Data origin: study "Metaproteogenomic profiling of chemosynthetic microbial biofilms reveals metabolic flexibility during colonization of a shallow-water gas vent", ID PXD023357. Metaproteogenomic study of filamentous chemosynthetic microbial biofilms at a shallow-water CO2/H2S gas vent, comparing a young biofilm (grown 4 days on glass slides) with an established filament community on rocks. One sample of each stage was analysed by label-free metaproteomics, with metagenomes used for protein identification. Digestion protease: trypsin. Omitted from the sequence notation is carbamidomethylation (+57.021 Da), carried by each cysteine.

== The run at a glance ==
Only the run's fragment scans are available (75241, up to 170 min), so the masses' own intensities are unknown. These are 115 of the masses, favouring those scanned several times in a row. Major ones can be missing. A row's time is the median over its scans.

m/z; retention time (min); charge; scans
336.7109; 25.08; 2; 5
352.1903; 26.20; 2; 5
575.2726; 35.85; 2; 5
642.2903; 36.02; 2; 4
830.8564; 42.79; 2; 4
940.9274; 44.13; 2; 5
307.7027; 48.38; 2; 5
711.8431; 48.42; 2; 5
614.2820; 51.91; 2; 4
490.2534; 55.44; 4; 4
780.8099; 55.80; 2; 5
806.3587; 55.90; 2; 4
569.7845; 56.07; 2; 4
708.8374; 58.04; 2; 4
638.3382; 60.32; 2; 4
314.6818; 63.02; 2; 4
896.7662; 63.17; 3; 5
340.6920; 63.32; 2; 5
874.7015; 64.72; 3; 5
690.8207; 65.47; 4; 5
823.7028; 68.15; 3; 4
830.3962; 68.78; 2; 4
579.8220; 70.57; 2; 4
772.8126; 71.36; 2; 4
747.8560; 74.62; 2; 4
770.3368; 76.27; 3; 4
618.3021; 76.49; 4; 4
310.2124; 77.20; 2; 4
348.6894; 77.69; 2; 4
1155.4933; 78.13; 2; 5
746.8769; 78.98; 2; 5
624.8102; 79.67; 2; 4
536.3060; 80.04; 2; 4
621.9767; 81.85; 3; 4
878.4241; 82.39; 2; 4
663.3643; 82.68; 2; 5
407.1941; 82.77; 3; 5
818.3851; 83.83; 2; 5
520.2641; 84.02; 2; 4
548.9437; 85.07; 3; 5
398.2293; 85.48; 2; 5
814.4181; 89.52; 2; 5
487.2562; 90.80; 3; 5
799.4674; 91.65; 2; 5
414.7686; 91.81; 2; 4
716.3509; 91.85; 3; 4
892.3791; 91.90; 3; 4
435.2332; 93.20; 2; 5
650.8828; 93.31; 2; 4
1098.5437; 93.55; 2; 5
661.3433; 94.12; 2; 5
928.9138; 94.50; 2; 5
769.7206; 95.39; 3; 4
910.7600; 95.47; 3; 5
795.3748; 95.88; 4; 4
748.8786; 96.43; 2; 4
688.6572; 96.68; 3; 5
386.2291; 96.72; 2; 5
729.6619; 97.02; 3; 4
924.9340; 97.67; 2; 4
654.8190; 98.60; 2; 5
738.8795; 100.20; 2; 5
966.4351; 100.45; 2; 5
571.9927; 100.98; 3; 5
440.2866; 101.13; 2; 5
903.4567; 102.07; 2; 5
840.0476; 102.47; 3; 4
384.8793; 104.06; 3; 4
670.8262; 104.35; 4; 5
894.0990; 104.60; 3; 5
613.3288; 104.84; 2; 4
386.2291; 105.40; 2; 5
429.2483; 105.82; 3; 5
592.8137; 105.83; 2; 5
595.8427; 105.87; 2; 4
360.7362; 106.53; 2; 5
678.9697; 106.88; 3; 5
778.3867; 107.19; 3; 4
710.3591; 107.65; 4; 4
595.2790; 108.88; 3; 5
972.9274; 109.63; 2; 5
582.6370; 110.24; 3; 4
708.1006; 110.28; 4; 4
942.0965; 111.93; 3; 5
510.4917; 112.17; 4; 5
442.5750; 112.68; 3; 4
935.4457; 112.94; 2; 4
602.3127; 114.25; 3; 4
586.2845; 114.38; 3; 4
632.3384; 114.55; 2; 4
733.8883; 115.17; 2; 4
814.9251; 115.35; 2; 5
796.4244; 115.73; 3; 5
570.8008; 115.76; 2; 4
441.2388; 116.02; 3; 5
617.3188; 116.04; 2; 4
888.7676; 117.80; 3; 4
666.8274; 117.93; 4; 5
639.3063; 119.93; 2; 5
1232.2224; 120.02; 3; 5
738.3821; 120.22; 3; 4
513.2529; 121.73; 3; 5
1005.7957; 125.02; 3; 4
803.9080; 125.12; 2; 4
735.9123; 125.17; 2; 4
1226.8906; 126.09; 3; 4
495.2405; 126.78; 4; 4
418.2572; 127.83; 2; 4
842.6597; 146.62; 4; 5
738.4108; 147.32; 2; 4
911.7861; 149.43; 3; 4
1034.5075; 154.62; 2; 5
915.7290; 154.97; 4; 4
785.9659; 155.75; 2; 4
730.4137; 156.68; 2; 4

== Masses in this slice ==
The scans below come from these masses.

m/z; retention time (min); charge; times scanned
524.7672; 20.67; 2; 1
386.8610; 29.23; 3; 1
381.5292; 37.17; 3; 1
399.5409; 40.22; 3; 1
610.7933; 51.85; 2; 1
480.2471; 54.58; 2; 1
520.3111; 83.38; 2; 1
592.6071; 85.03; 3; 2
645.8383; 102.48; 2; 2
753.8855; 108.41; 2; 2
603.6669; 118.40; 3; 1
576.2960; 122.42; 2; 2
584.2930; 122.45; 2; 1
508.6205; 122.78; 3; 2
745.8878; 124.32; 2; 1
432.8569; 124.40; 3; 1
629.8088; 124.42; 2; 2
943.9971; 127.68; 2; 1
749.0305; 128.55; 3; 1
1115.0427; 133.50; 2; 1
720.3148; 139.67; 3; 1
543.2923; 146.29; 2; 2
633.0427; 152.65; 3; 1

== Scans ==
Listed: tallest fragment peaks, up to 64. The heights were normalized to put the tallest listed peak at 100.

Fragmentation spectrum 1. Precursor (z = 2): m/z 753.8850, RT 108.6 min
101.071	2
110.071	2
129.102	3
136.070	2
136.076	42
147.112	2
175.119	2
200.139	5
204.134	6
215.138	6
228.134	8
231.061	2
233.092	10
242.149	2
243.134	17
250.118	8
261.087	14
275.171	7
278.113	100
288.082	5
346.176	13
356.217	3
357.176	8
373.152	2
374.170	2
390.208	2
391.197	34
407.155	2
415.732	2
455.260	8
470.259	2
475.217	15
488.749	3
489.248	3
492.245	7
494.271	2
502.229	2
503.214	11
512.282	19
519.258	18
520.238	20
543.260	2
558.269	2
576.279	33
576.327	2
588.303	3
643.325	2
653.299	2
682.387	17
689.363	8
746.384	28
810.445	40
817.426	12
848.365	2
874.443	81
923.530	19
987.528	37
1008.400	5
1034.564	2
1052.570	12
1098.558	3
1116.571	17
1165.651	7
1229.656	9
Explained peaks: y1 = 147.11, y2 = 204.13, y3 = 275.17, y5 = 519.26, y6 = 576.28, y7 = 689.36, y8 = 746.38, y9 = 817.43, y10 = 874.44, y11 = 987.53, y11^2+ = 494.27, y12 = 1116.57, y13 = 1229.66, b2 = 278.11, b3 = 391.20, b4 = 520.24, y1-H2O = 129.10, y5-CH4SO = 455.26, y6-CH4SO = 512.28, y8-CH4SO = 682.39, y10-CH4SO = 810.45, y11-CH4SO = 923.53, y12-CH4SO = 1052.57, y12-H2O = 1098.56, y13-CH4SO = 1165.65, b2-NH3 = 261.09, b3-NH3 = 374.17, b4-H2O = 502.23, b4-NH3 = 503.21, a2 = 250.12, a4 = 492.25, internal NL-CO = 200.14, internal LE-CO = 215.14, internal NL = 228.13, internal IGA = 242.15, internal LE = 243.13, internal LEI = 356.22, internal NLE = 357.18, internal GPM[+15.9949]A = 373.15, internal NLEI = 470.26, immonium Y = 136.08
Candidate: YNLEIGAGLGPM[+15.9949]AGK
Certainty: good, 95%

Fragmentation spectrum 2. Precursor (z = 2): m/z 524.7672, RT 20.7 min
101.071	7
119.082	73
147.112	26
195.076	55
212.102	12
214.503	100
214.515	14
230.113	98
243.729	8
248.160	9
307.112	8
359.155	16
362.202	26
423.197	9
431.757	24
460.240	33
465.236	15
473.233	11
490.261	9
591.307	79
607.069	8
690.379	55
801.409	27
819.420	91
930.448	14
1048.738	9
Explained peaks: y1 = 147.11, y2 = 248.16, y3 = 362.20, y4 = 490.26, y5 = 591.31, y6 = 690.38, y7 = 819.42, b2 = 230.11, b3 = 359.16, y4-NH3 = 473.23, y7-H2O = 801.41, y8-NH3 = 930.45, y8-H2O^2+ = 465.24, b2-H2O = 212.10, immonium Q = 101.07
Candidate: TQEVTQNTK
Certainty: firm, 99%

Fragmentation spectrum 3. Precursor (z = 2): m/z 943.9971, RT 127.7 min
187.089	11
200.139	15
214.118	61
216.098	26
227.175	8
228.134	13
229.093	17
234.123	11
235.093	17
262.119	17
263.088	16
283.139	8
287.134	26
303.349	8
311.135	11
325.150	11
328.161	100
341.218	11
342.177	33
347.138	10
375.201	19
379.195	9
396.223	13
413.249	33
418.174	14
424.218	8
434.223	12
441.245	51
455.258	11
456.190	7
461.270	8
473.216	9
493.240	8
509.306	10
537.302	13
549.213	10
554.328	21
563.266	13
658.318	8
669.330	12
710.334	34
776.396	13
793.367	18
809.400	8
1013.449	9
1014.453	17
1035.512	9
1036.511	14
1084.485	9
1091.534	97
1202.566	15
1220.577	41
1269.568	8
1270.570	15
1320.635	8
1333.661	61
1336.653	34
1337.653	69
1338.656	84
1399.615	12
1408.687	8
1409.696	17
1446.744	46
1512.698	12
Explained peaks: y4 = 434.22, y5 = 563.27, y6 = 710.33, y7 = 809.40, y10 = 1091.53, y11 = 1220.58, y12 = 1333.66, y13 = 1446.74, b2 = 214.12, b3 = 328.16, b4 = 441.25, b5 = 554.33, y11-H2O = 1202.57, b3-NH3 = 311.14, b4-NH3 = 424.22, b5-NH3 = 537.30, a4 = 413.25, internal NI-CO = 200.14, internal II = 227.18, internal NI = 228.13, internal NN = 229.09, internal PNA = 283.14, internal NII = 341.22, internal NNI = 342.18, internal NNII = 455.26, internal PNAVFE = 658.32
Candidate: VNNIIIEPNAVFEGETK
Certainty: firm, 99%
Probable second peptide in the scan: M[+15.9949]MAQAPGFSTAWENSLK (2+), giving y4 = 461.27, b5 = 549.21, y6 = 776.40, y9 = 1035.51, y12 = 1336.65

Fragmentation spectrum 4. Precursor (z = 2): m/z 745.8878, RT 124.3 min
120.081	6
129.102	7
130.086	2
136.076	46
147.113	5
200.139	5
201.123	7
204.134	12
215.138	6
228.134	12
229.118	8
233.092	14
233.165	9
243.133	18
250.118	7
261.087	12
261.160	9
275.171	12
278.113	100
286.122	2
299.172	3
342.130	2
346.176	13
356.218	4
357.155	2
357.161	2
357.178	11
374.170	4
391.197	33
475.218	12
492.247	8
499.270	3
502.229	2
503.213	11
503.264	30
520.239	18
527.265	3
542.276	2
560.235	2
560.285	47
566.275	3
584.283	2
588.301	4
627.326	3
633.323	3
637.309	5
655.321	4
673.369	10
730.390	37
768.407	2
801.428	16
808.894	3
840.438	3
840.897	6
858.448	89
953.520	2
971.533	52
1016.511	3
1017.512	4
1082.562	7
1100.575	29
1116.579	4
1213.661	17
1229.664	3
Against scan 1, the neutral mass is about 15.99 Da lighter. The peaks in common include that scan's b2, b3, b4, y1, y2 and y3. Shifted by that mass: that scan's y5 to 503.26, y6 to 560.29, y7 to 673.37, y8 to 730.39, y9 to 801.43.
Explained peaks: y1 = 147.11, y2 = 204.13, y3 = 275.17, y5 = 503.26, y6 = 560.29, y7 = 673.37, y8 = 730.39, y9 = 801.43, y10 = 858.45, y11 = 971.53, y12 = 1100.58, y13 = 1213.66, b2 = 278.11, b3 = 391.20, b4 = 520.24, b5 = 633.32, y1-H2O = 129.10, y1-NH3 = 130.09, y12-H2O = 1082.56, y12-NH3^2+ = 542.28, b2-NH3 = 261.09, b3-NH3 = 374.17, b4-H2O = 502.23, b4-NH3 = 503.21, a2 = 250.12, a4 = 492.25, internal NL-CO = 200.14, internal LE-CO = 215.14, internal NL = 228.13, internal LE = 243.13, internal GPM = 286.12, internal IGAG = 299.17, internal LEI = 356.22, internal GPMA = 357.16, internal NLE = 357.18, immonium Y = 136.08
Candidate: YNLEIGAGLGPMAGK
Certainty: firm, 99%

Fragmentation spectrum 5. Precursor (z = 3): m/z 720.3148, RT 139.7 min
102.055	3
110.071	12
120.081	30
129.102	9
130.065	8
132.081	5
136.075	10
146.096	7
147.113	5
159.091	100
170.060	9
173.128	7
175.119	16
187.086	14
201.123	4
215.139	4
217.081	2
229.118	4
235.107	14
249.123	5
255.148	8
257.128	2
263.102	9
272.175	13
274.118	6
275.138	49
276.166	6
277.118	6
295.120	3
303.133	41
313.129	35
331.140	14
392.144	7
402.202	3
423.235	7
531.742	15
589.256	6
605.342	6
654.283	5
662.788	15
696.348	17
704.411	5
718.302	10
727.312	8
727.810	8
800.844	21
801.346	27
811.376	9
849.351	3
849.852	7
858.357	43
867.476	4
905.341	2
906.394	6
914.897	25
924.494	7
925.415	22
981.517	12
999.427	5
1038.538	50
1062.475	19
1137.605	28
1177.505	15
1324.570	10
Explained peaks: none
Candidate: not identified

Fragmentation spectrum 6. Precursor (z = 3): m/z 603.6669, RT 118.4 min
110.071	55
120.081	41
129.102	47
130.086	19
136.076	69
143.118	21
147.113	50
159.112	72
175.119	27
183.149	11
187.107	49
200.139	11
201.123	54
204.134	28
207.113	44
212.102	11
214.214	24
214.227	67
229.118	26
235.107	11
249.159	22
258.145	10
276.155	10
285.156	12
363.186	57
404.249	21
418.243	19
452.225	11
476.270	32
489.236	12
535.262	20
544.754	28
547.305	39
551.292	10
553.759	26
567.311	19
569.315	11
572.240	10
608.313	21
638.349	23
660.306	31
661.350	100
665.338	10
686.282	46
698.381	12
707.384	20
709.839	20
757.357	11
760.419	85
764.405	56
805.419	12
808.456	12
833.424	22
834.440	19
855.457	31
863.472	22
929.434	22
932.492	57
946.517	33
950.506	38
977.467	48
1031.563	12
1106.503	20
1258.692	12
Explained peaks: y2 = 276.16, y3 = 363.19, y4 = 476.27, y5 = 547.31, y6 = 661.35, y7 = 760.42, y9 = 946.52, y13 = 1258.69, y14^2+ = 698.38, y18^2+ = 855.46, b2 = 187.11, b6 = 551.29, b7 = 608.31, b8 = 707.38, b9 = 764.41, b10 = 863.47, b11 = 950.51, y2-H2O = 258.15, b11-H2O = 932.49, b12-H2O = 1031.56, a2 = 159.11, internal LS = 201.12, internal VNA = 285.16, immonium H = 110.07
Candidate: VSGGLHGVGVSVVNALSKE
Certainty: firm, 99%

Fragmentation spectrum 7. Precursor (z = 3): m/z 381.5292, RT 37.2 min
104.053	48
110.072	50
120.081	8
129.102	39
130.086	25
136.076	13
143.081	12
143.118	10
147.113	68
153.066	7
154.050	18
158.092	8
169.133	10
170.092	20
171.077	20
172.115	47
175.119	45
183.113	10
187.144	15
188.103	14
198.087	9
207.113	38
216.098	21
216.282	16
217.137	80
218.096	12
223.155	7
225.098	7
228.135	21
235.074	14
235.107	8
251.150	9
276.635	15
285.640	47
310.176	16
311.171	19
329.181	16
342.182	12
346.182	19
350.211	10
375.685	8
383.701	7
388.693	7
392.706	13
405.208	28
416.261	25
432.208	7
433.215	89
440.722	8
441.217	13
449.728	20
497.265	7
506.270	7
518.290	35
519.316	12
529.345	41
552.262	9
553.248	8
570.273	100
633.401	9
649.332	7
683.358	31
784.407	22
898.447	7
Explained peaks: y1 = 175.12, y3 = 346.18, y4 = 433.22, y5 = 570.27, y5^2+ = 285.64, y6 = 683.36, y6^2+ = 342.18, y7 = 784.41, y7^2+ = 392.71, y8 = 898.45, y8^2+ = 449.73, y9^2+ = 506.27, y1-NH3 = 158.09, y5-H2O = 552.26, y5-NH3 = 553.25, y5-H2O^2+ = 276.64, y7-H2O^2+ = 383.70, y8-H2O^2+ = 440.72, y8-NH3^2+ = 441.22, y9-H2O^2+ = 497.27, a2 = 217.14, internal NT-CO = 188.10, internal NT-H2O = 198.09, internal NT = 216.10, internal LH-CO = 223.16, internal HS = 225.10, internal LN = 228.14, internal LH = 251.15, internal LNT-H2O = 311.17, internal LNT = 329.18, immonium M = 104.05, immonium H = 110.07
Candidate: MLNTLHSGNR
Certainty: firm, 99%

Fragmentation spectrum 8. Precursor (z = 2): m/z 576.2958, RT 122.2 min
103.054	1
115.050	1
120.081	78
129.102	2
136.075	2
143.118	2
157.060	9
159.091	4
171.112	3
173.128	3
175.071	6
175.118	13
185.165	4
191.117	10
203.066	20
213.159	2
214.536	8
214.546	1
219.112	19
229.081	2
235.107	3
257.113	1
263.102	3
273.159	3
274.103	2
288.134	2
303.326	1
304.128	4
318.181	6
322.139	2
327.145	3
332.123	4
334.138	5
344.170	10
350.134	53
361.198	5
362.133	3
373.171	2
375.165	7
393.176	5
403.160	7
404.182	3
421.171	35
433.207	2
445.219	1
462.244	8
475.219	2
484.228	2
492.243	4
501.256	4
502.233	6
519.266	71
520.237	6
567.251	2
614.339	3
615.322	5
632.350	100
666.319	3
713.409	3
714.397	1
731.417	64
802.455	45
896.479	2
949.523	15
Explained peaks: y1 = 175.12, y2 = 361.20, y3 = 462.24, y4 = 519.27, y5 = 632.35, y6 = 731.42, y7 = 802.46, y8 = 949.52, b2 = 203.07, b3 = 350.13, b4 = 421.17, b5 = 520.24, y2-NH3 = 344.17, y3-NH3 = 445.22, y4-H2O = 501.26, y5-H2O = 614.34, y6-H2O = 713.41, y6-NH3 = 714.40, b3-H2O = 332.12, b4-H2O = 403.16, b5-H2O = 502.23, a2 = 175.07, a3 = 322.14, a4 = 393.18, a5 = 492.24, internal AV-CO = 143.12, internal AV = 171.11, internal VI-CO = 185.17, internal FA-CO = 191.12, internal VI = 213.16, internal FA = 219.11, internal DF-CO = 235.11, internal DF = 263.10, internal TW = 288.13, internal FAV = 318.18, internal DFA = 334.14, internal DFAV = 433.21, immonium F = 120.08, immonium W = 159.09
Candidate: SDFAVIGTWR
Certainty: tentative, 55%
Not ruled out: SDFAVLGTWR (tentative, 45%)
I/L variants: identical fragment masses.

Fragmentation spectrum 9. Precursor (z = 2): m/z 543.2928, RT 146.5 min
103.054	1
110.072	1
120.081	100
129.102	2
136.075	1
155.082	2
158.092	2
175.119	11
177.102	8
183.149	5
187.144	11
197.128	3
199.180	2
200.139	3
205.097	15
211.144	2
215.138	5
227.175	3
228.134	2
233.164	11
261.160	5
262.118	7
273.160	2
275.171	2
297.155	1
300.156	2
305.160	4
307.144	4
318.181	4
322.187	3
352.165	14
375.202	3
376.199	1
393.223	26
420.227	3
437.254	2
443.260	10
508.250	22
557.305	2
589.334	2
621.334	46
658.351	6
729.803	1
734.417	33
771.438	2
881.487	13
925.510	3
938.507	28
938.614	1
Explained peaks: y1 = 175.12, y2 = 322.19, y3 = 393.22, y4 = 508.25, y5 = 621.33, y6 = 734.42, y7 = 881.49, y8 = 938.51, b2 = 205.10, b3 = 352.17, y1-NH3 = 158.09, y2-NH3 = 305.16, y3-NH3 = 376.20, a2 = 177.10, internal LL-CO = 199.18, internal LL = 227.18, internal FL-CO = 233.16, internal FL = 261.16, internal LDA = 300.16, internal GFL = 318.18, immonium F = 120.08
Candidate: FGFLLDAFR
Certainty: firm, 99%
Probable second peptide in the scan: TIFNLLGPLTNPAGAK (3+), giving b2 = 215.14, y3 = 275.17, y5 = 443.26, y6 = 557.31, b5 = 589.33, y7 = 658.35, y8 = 771.44, y10 = 925.51

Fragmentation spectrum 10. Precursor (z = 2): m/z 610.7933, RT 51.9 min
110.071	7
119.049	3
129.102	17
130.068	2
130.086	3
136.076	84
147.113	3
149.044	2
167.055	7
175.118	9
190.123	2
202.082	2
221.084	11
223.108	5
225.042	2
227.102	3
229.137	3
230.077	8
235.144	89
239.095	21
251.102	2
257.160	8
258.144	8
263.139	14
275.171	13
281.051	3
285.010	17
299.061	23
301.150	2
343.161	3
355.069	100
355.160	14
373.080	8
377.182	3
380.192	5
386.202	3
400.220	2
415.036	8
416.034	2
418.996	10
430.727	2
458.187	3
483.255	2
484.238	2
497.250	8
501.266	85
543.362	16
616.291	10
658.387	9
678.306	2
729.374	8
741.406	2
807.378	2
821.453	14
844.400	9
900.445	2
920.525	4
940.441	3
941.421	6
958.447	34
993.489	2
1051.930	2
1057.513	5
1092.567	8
Explained peaks: y1 = 147.11, y2 = 275.17, y4 = 501.27, y5 = 616.29, y6 = 729.37, y7 = 844.40, y8 = 958.45, y9 = 1057.51, b2 = 263.14, b3 = 377.18, y1-H2O = 129.10, y1-NH3 = 130.09, y2-H2O = 257.16, y2-NH3 = 258.14, y3-H2O = 386.20, y4-H2O = 483.26, y4-NH3 = 484.24, y8-H2O = 940.44, y8-NH3 = 941.42, a2 = 235.14, internal ND-CO = 202.08, internal PE = 227.10, internal ND = 230.08, internal NDL = 343.16, internal PEQ = 355.16, internal NDLD = 458.19, immonium Y = 136.08
Candidate: YVNDLDPEQK
Certainty: firm, 99%

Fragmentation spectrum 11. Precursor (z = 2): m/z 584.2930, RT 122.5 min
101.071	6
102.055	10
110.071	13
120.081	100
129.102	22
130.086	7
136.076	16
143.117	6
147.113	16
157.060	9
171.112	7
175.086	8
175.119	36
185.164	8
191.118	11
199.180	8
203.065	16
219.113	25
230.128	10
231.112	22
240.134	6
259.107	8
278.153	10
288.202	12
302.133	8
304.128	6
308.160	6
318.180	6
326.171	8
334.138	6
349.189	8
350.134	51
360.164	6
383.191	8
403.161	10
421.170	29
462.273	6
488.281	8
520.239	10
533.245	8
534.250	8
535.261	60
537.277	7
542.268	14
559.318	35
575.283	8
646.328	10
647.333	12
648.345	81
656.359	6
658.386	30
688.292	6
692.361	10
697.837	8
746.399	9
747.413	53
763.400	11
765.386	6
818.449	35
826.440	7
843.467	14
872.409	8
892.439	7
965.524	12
Explained peaks: y1 = 175.12, y4 = 535.26, y5 = 648.35, y6 = 747.41, y7 = 818.45, y8 = 965.52, b2 = 203.07, b3 = 350.13, b4 = 421.17, b5 = 520.24, y2-NH3 = 360.16, b4-H2O = 403.16, precursor-H2O^2+ = 575.28, internal AV-CO = 143.12, internal AV = 171.11, internal FA-CO = 191.12, internal FA = 219.11, internal TW[+15.9949] = 304.13, internal FAV = 318.18, internal DFA = 334.14, immonium F = 120.08
Candidate: SDFAVIGTW[+15.9949]R
Certainty: tentative, 55%
Not ruled out: SDFAVLGTW[+15.9949]R (speculative, 20%); anything else (speculative, 25%)
I/L variants: identical fragment masses.

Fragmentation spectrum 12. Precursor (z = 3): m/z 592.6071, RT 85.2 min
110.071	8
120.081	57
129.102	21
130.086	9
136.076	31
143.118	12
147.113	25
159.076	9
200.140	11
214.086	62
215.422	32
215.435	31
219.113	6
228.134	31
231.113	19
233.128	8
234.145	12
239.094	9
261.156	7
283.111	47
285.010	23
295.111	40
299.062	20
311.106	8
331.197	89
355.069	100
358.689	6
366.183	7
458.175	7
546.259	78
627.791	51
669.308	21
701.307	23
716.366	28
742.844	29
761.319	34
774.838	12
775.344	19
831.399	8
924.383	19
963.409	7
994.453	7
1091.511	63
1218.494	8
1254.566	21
Explained peaks: y1 = 147.11, y2 = 234.15, y3 = 331.20, y6 = 716.37, y6^2+ = 358.69, y7 = 831.40, y8 = 994.45, y9 = 1091.51, y9^2+ = 546.26, y10 = 1254.57, y10^2+ = 627.79, y11^2+ = 701.31, y12^2+ = 774.84, b3 = 228.13, y1-H2O = 129.10, y1-NH3 = 130.09, y11-CH4SO^2+ = 669.31, y12-CH4SO^2+ = 742.84, a3 = 200.14, internal M[+15.9949]Y-CO = 283.11, internal FM[+15.9949] = 295.11, internal M[+15.9949]Y = 311.11, internal FM[+15.9949]Y = 458.18, internal PYDNRD = 761.32, immonium F = 120.08, immonium Y = 136.08, y12^2+ M+1 = 775.34
Candidate: GGIFM[+15.9949]YPYDNRDPSK
Certainty: firm, 99%

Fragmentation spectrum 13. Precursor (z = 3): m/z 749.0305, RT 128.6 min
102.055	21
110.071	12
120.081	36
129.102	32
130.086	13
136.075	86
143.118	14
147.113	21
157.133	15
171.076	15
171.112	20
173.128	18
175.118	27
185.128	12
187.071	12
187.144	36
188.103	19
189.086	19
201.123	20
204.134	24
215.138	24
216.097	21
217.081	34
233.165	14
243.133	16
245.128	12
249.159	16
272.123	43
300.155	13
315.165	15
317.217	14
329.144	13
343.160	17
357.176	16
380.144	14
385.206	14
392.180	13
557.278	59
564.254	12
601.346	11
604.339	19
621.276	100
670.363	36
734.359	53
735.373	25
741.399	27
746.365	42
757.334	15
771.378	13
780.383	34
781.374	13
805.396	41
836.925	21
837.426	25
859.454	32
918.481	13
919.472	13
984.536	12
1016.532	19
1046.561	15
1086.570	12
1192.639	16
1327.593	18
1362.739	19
Explained peaks: y1 = 175.12, y4 = 564.25, y5 = 621.28, y6 = 734.36, y7 = 805.40, y8 = 918.48, b3 = 272.12, b4 = 385.21, b14 = 1327.59, y5-CH4SO = 557.28, y6-CH4SO = 670.36, y7-CH4SO = 741.40, internal LAD = 300.16, internal GPST = 343.16, internal LADG = 357.18, immonium E = 102.06
Candidate: GDVLADGPSTDLGELAIGQNM[+15.9949]R
Certainty: tentative, 50%
Not ruled out: GDVLADGPSTDLGELALGQNM[+15.9949]R (tentative, 40%)
I/L variants: identical fragment masses.

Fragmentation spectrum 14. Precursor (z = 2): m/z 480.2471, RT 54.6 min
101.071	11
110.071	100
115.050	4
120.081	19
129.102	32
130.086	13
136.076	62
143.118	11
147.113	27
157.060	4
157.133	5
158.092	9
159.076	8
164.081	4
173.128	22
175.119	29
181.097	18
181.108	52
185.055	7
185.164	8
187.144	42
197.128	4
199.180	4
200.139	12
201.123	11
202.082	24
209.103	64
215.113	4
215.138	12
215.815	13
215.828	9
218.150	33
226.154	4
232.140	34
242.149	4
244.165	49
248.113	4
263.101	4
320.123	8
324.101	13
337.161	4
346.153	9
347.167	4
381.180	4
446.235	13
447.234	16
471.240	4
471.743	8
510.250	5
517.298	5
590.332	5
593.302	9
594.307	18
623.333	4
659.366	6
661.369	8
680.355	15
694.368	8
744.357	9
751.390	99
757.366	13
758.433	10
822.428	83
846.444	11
Explained peaks: y1 = 175.12, y2 = 232.14, y4 = 510.25, y5 = 623.33, y6 = 694.37, y7 = 751.39, y8 = 822.43, b2 = 209.10, b4 = 337.16, y1-NH3 = 158.09, y2-NH3 = 215.11, y3-NH3 = 346.15, b3-H2O = 248.11, a2 = 181.11, precursor-H2O^2+ = 471.24, internal GAI = 242.15, immonium H = 110.07, immonium F = 120.08
Candidate: HAGAIFMGR
Certainty: firm, 99%

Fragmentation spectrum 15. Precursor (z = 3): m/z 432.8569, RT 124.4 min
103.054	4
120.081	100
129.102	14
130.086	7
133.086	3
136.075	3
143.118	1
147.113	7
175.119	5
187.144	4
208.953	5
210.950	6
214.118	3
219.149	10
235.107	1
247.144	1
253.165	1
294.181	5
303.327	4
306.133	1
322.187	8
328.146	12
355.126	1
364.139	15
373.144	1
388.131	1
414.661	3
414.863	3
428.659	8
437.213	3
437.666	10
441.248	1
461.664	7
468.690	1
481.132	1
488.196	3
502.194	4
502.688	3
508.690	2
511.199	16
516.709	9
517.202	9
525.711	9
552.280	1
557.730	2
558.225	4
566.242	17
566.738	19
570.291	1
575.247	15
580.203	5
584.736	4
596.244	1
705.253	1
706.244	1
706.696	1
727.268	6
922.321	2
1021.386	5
Explained peaks: y1 = 147.11, y2 = 294.18, y3 = 441.25, y4 = 570.29, y7^2+ = 468.69, y8^2+ = 525.71, y9^2+ = 575.25, b2 = 247.14, b6 = 727.27, y1-H2O = 129.10, y1-NH3 = 130.09, y4-H2O = 552.28, y5-H2O = 705.25, y5-NH3 = 706.24, y8-H2O^2+ = 516.71, y8-NH3^2+ = 517.20, y9-H2O^2+ = 566.24, y9-NH3^2+ = 566.74, a2 = 219.15, internal VN = 214.12, internal NNVD[+37.9469] = 481.13, immonium F = 120.08
Candidate: FVNNVDEFFK with a calcium ion in place of two protons (+37.947 Da) (unlocalised)
Certainty: good, 90%

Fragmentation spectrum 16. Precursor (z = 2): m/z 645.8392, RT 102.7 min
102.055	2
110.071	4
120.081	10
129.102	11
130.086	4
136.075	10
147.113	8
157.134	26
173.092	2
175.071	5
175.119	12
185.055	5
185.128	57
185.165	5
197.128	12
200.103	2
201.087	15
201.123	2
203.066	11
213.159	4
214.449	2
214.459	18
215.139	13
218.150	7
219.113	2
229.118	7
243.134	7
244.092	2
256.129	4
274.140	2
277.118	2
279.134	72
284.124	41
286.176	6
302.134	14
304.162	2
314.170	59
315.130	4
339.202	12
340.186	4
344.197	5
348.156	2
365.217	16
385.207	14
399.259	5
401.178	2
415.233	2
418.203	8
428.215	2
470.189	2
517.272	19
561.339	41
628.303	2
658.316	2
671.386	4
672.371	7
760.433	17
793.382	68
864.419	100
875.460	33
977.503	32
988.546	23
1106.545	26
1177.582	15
Explained peaks: y1 = 175.12, y2 = 304.16, y3 = 418.20, y4 = 517.27, y6 = 793.38, y7 = 864.42, y8 = 977.50, y9 = 1106.55, y10 = 1177.58, b2 = 185.13, b3 = 314.17, y3-NH3 = 401.18, y5-H2O = 628.30, a2 = 157.13, a3 = 286.18, internal AE-CO = 173.09, internal AE = 201.09, internal EV-CO = 201.12, internal EI-CO = 215.14, internal AF = 219.11, internal EV = 229.12, internal EI = 243.13, internal NE = 244.09, internal FE = 277.12, internal AFE = 348.16, internal AEIA = 385.21, immonium E = 102.06, immonium F = 120.08
Candidate: IAEIAFEVNER
Certainty: firm, 99%

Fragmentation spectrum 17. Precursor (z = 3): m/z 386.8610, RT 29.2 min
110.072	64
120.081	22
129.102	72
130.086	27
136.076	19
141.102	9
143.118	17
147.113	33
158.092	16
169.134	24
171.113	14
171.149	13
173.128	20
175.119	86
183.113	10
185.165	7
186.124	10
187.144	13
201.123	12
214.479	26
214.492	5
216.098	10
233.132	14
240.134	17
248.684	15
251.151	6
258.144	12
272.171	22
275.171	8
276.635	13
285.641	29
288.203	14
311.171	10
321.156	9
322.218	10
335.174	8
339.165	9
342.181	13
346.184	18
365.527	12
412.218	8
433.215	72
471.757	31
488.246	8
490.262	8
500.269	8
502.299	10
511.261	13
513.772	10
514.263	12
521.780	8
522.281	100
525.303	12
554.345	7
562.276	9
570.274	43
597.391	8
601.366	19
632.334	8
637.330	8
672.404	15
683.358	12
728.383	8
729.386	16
Against scan 7, this peptide measures about 16.00 Da heavier. Shared peaks include that scan's y1, y3, y4, y5, y5^2+, y6 and y6^2+.
Explained peaks: y1 = 175.12, y3 = 346.18, y4 = 433.22, y5 = 570.27, y5^2+ = 285.64, y6 = 683.36, y6^2+ = 342.18, y1-NH3 = 158.09, y5-H2O^2+ = 276.64, b3-CH4SO = 311.17, b4-CH4SO = 412.22, b5-CH4SO = 525.30, a2 = 233.13, precursor-CH4SO^3+ = 365.53, immonium H = 110.07
Candidate: M[+15.9949]LNTLHSGNR
Certainty: firm, 98%

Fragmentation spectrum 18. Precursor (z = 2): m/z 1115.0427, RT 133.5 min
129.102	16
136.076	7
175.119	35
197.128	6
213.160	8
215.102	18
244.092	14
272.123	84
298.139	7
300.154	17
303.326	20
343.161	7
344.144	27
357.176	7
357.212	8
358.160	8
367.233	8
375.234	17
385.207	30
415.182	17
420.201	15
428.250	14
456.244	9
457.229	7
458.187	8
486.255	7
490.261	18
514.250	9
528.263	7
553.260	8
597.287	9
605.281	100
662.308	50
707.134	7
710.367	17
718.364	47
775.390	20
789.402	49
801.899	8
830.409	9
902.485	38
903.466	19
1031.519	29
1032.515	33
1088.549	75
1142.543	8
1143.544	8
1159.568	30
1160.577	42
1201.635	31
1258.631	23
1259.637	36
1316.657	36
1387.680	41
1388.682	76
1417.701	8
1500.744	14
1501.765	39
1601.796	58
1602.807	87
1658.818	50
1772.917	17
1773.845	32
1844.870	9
Explained peaks: y1 = 175.12, y3 = 420.20, y5 = 605.28, y6 = 718.36, y7 = 789.40, y8 = 902.49, y9 = 1031.52, y10 = 1088.55, y11 = 1201.64, y12 = 1316.66, y13 = 1417.70, y15 = 1601.80, y16 = 1658.82, y17 = 1773.85, y18 = 1844.87, b3 = 272.12, b4 = 385.21, b5 = 456.24, b6-H2O = 553.26, a4 = 357.21, a5 = 428.25, internal VL = 213.16, internal DV = 215.10, internal ADG = 244.09, internal LAD = 300.15, internal GPST = 343.16, internal LADG = 357.18, internal DLGE = 415.18, internal PSTDL = 514.25, y9 M+1 = 1032.52, y15 M+1 = 1602.81
Candidate: GDVLADGPSTDLGELAIGQNMR
Certainty: tentative, 55%
Not ruled out: GDVLADGPSTDLGELALGQNMR (tentative, 45%)
I/L variants: identical fragment masses.

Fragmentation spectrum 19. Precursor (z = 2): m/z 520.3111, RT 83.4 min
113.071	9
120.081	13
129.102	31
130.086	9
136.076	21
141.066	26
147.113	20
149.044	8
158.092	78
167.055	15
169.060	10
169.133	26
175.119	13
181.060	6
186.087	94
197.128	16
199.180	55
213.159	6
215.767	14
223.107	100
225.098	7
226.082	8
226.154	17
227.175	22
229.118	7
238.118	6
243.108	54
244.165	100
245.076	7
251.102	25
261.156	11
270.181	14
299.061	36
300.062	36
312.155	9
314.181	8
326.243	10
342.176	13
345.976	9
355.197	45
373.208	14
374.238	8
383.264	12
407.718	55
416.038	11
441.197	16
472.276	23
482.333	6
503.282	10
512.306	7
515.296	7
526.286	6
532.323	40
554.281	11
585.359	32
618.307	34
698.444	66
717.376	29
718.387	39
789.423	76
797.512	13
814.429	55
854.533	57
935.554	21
Explained peaks: y1 = 147.11, y2 = 244.17, y3 = 373.21, y4 = 472.28, y5 = 585.36, y6 = 698.44, y7 = 797.51, y8 = 854.53, b2 = 186.09, b3 = 243.11, b4 = 342.18, y1-H2O = 129.10, y1-NH3 = 130.09, y2-H2O = 226.15, y3-H2O = 355.20, b2-NH3 = 169.06, b3-H2O = 225.10, b3-NH3 = 226.08, a2 = 158.09, a4 = 314.18, internal GVL = 270.18, internal VLL = 326.24, internal GVLL = 383.26
Candidate: NAGVLLVEPK
Certainty: firm, 99%

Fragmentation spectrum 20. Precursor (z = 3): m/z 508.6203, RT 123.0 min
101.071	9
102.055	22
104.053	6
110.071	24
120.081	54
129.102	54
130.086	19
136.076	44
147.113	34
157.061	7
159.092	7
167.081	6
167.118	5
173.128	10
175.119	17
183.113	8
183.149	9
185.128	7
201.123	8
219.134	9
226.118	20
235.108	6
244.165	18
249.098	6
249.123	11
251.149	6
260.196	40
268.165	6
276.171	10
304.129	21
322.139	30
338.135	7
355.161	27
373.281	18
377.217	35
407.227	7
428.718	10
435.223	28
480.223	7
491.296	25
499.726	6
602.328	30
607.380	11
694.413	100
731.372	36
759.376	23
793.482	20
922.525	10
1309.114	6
Explained peaks: none
Candidate: unassigned

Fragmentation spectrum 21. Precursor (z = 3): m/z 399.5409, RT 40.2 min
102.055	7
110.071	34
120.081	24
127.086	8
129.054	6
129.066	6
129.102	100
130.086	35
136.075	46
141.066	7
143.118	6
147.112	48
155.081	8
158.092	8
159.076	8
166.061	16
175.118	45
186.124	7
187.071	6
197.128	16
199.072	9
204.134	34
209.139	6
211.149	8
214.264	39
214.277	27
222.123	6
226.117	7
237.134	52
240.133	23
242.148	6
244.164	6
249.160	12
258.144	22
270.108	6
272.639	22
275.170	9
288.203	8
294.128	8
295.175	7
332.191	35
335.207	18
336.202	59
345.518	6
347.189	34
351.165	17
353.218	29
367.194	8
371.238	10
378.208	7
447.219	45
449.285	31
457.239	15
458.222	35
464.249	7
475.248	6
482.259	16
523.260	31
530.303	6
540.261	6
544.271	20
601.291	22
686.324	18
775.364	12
Explained peaks: y1 = 147.11, y2 = 204.13, y3 = 275.17, y4 = 332.19, y5 = 447.22, y6 = 544.27, y6^2+ = 272.64, y7 = 601.29, b2 = 237.13, b3 = 336.20, b4 = 449.29, y1-H2O = 129.10, y1-NH3 = 130.09, y2-H2O = 186.12, y3-NH3 = 258.14, a2 = 209.14, precursor-CH4SO^3+ = 378.21, internal GPN[+0.9840] = 270.11, immonium H = 110.07
Candidate: VHVIM[+15.9949]GPN[+0.9840]GAGK
Certainty: firm, 99%

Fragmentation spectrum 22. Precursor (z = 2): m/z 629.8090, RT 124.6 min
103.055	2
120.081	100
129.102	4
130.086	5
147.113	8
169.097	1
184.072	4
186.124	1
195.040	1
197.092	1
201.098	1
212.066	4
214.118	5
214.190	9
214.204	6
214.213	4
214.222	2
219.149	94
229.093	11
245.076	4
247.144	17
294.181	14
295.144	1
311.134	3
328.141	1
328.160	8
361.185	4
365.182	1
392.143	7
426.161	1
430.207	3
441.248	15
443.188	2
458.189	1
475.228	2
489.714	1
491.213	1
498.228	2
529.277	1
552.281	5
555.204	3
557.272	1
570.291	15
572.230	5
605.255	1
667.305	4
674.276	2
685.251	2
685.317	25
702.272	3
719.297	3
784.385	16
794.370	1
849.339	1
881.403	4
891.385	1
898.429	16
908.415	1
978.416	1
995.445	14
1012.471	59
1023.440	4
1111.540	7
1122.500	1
Compared with scan 15, this peptide measures about 37.95 Da lighter. The peaks in common include scan 15's b2, y1, y2, y3 and y4.
Explained peaks: y1 = 147.11, y2 = 294.18, y3 = 441.25, y4 = 570.29, y5 = 685.32, y6 = 784.39, y7 = 898.43, y8 = 1012.47, y9 = 1111.54, b2 = 247.14, b3 = 361.19, b4 = 475.23, y1-H2O = 129.10, y1-NH3 = 130.09, y4-H2O = 552.28, y5-H2O = 667.31, y7-NH3 = 881.40, y8-NH3 = 995.45, y8-NH3^2+ = 498.23, b5-NH3 = 557.27, a2 = 219.15, internal VN-CO = 186.12, internal NN-CO = 201.10, internal VN = 214.12, internal NN = 229.09, internal DE = 245.08, internal FF = 295.14, internal VNN = 328.16, internal DEF = 392.14, internal NNVD = 443.19, internal NVDE = 458.19, internal VDEF = 491.21, immonium F = 120.08
Candidate: FVNNVDEFFK
Certainty: firm, 99%

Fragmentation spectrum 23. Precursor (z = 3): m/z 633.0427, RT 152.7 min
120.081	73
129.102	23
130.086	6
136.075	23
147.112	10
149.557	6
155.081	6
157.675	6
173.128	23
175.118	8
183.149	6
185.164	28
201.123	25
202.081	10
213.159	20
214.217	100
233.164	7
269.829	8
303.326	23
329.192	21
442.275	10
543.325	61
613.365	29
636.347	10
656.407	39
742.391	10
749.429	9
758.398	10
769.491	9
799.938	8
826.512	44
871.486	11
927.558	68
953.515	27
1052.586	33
Explained peaks: y1 = 175.12, y3 = 329.19, y4 = 442.28, y5 = 543.33, y6 = 656.41, y7 = 769.49, y8 = 826.51, b8 = 758.40, b9 = 871.49, b3-H2O^2+ = 120.08
Candidate: AGKDVISSLISGLLTIGPR
Certainty: firm, 99%

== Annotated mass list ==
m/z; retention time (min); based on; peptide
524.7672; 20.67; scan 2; TQEVTQNTK
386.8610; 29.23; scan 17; M[+15.9949]LNTLHSGNR
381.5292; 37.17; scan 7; MLNTLHSGNR
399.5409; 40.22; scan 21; VHVIM[+15.9949]GPN[+0.9840]GAGK
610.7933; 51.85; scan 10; YVNDLDPEQK
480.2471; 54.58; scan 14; HAGAIFMGR
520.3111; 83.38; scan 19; NAGVLLVEPK
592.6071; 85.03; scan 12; GGIFM[+15.9949]YPYDNRDPSK
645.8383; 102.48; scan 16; IAEIAFEVNER
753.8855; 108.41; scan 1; YNLEIGAGLGPM[+15.9949]AGK
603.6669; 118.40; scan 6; VSGGLHGVGVSVVNALSKE
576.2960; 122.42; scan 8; SDFAVIGTWR (I or L uncertain)
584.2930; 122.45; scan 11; SDFAVIGTW[+15.9949]R (uncertain)
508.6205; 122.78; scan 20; unlabelled
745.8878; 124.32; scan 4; YNLEIGAGLGPMAGK
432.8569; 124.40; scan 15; FVNNVDEFFK + a calcium ion in place of two protons (+37.947 Da) (site open)
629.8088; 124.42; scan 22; FVNNVDEFFK
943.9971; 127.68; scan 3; VNNIIIEPNAVFEGETK
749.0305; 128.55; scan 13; GDVLADGPSTDLGELAIGQNM[+15.9949]R (I or L uncertain)
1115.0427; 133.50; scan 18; GDVLADGPSTDLGELAIGQNMR (I or L uncertain)
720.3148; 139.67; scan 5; unlabelled
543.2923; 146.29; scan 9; FGFLLDAFR
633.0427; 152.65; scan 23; AGKDVISSLISGLLTIGPR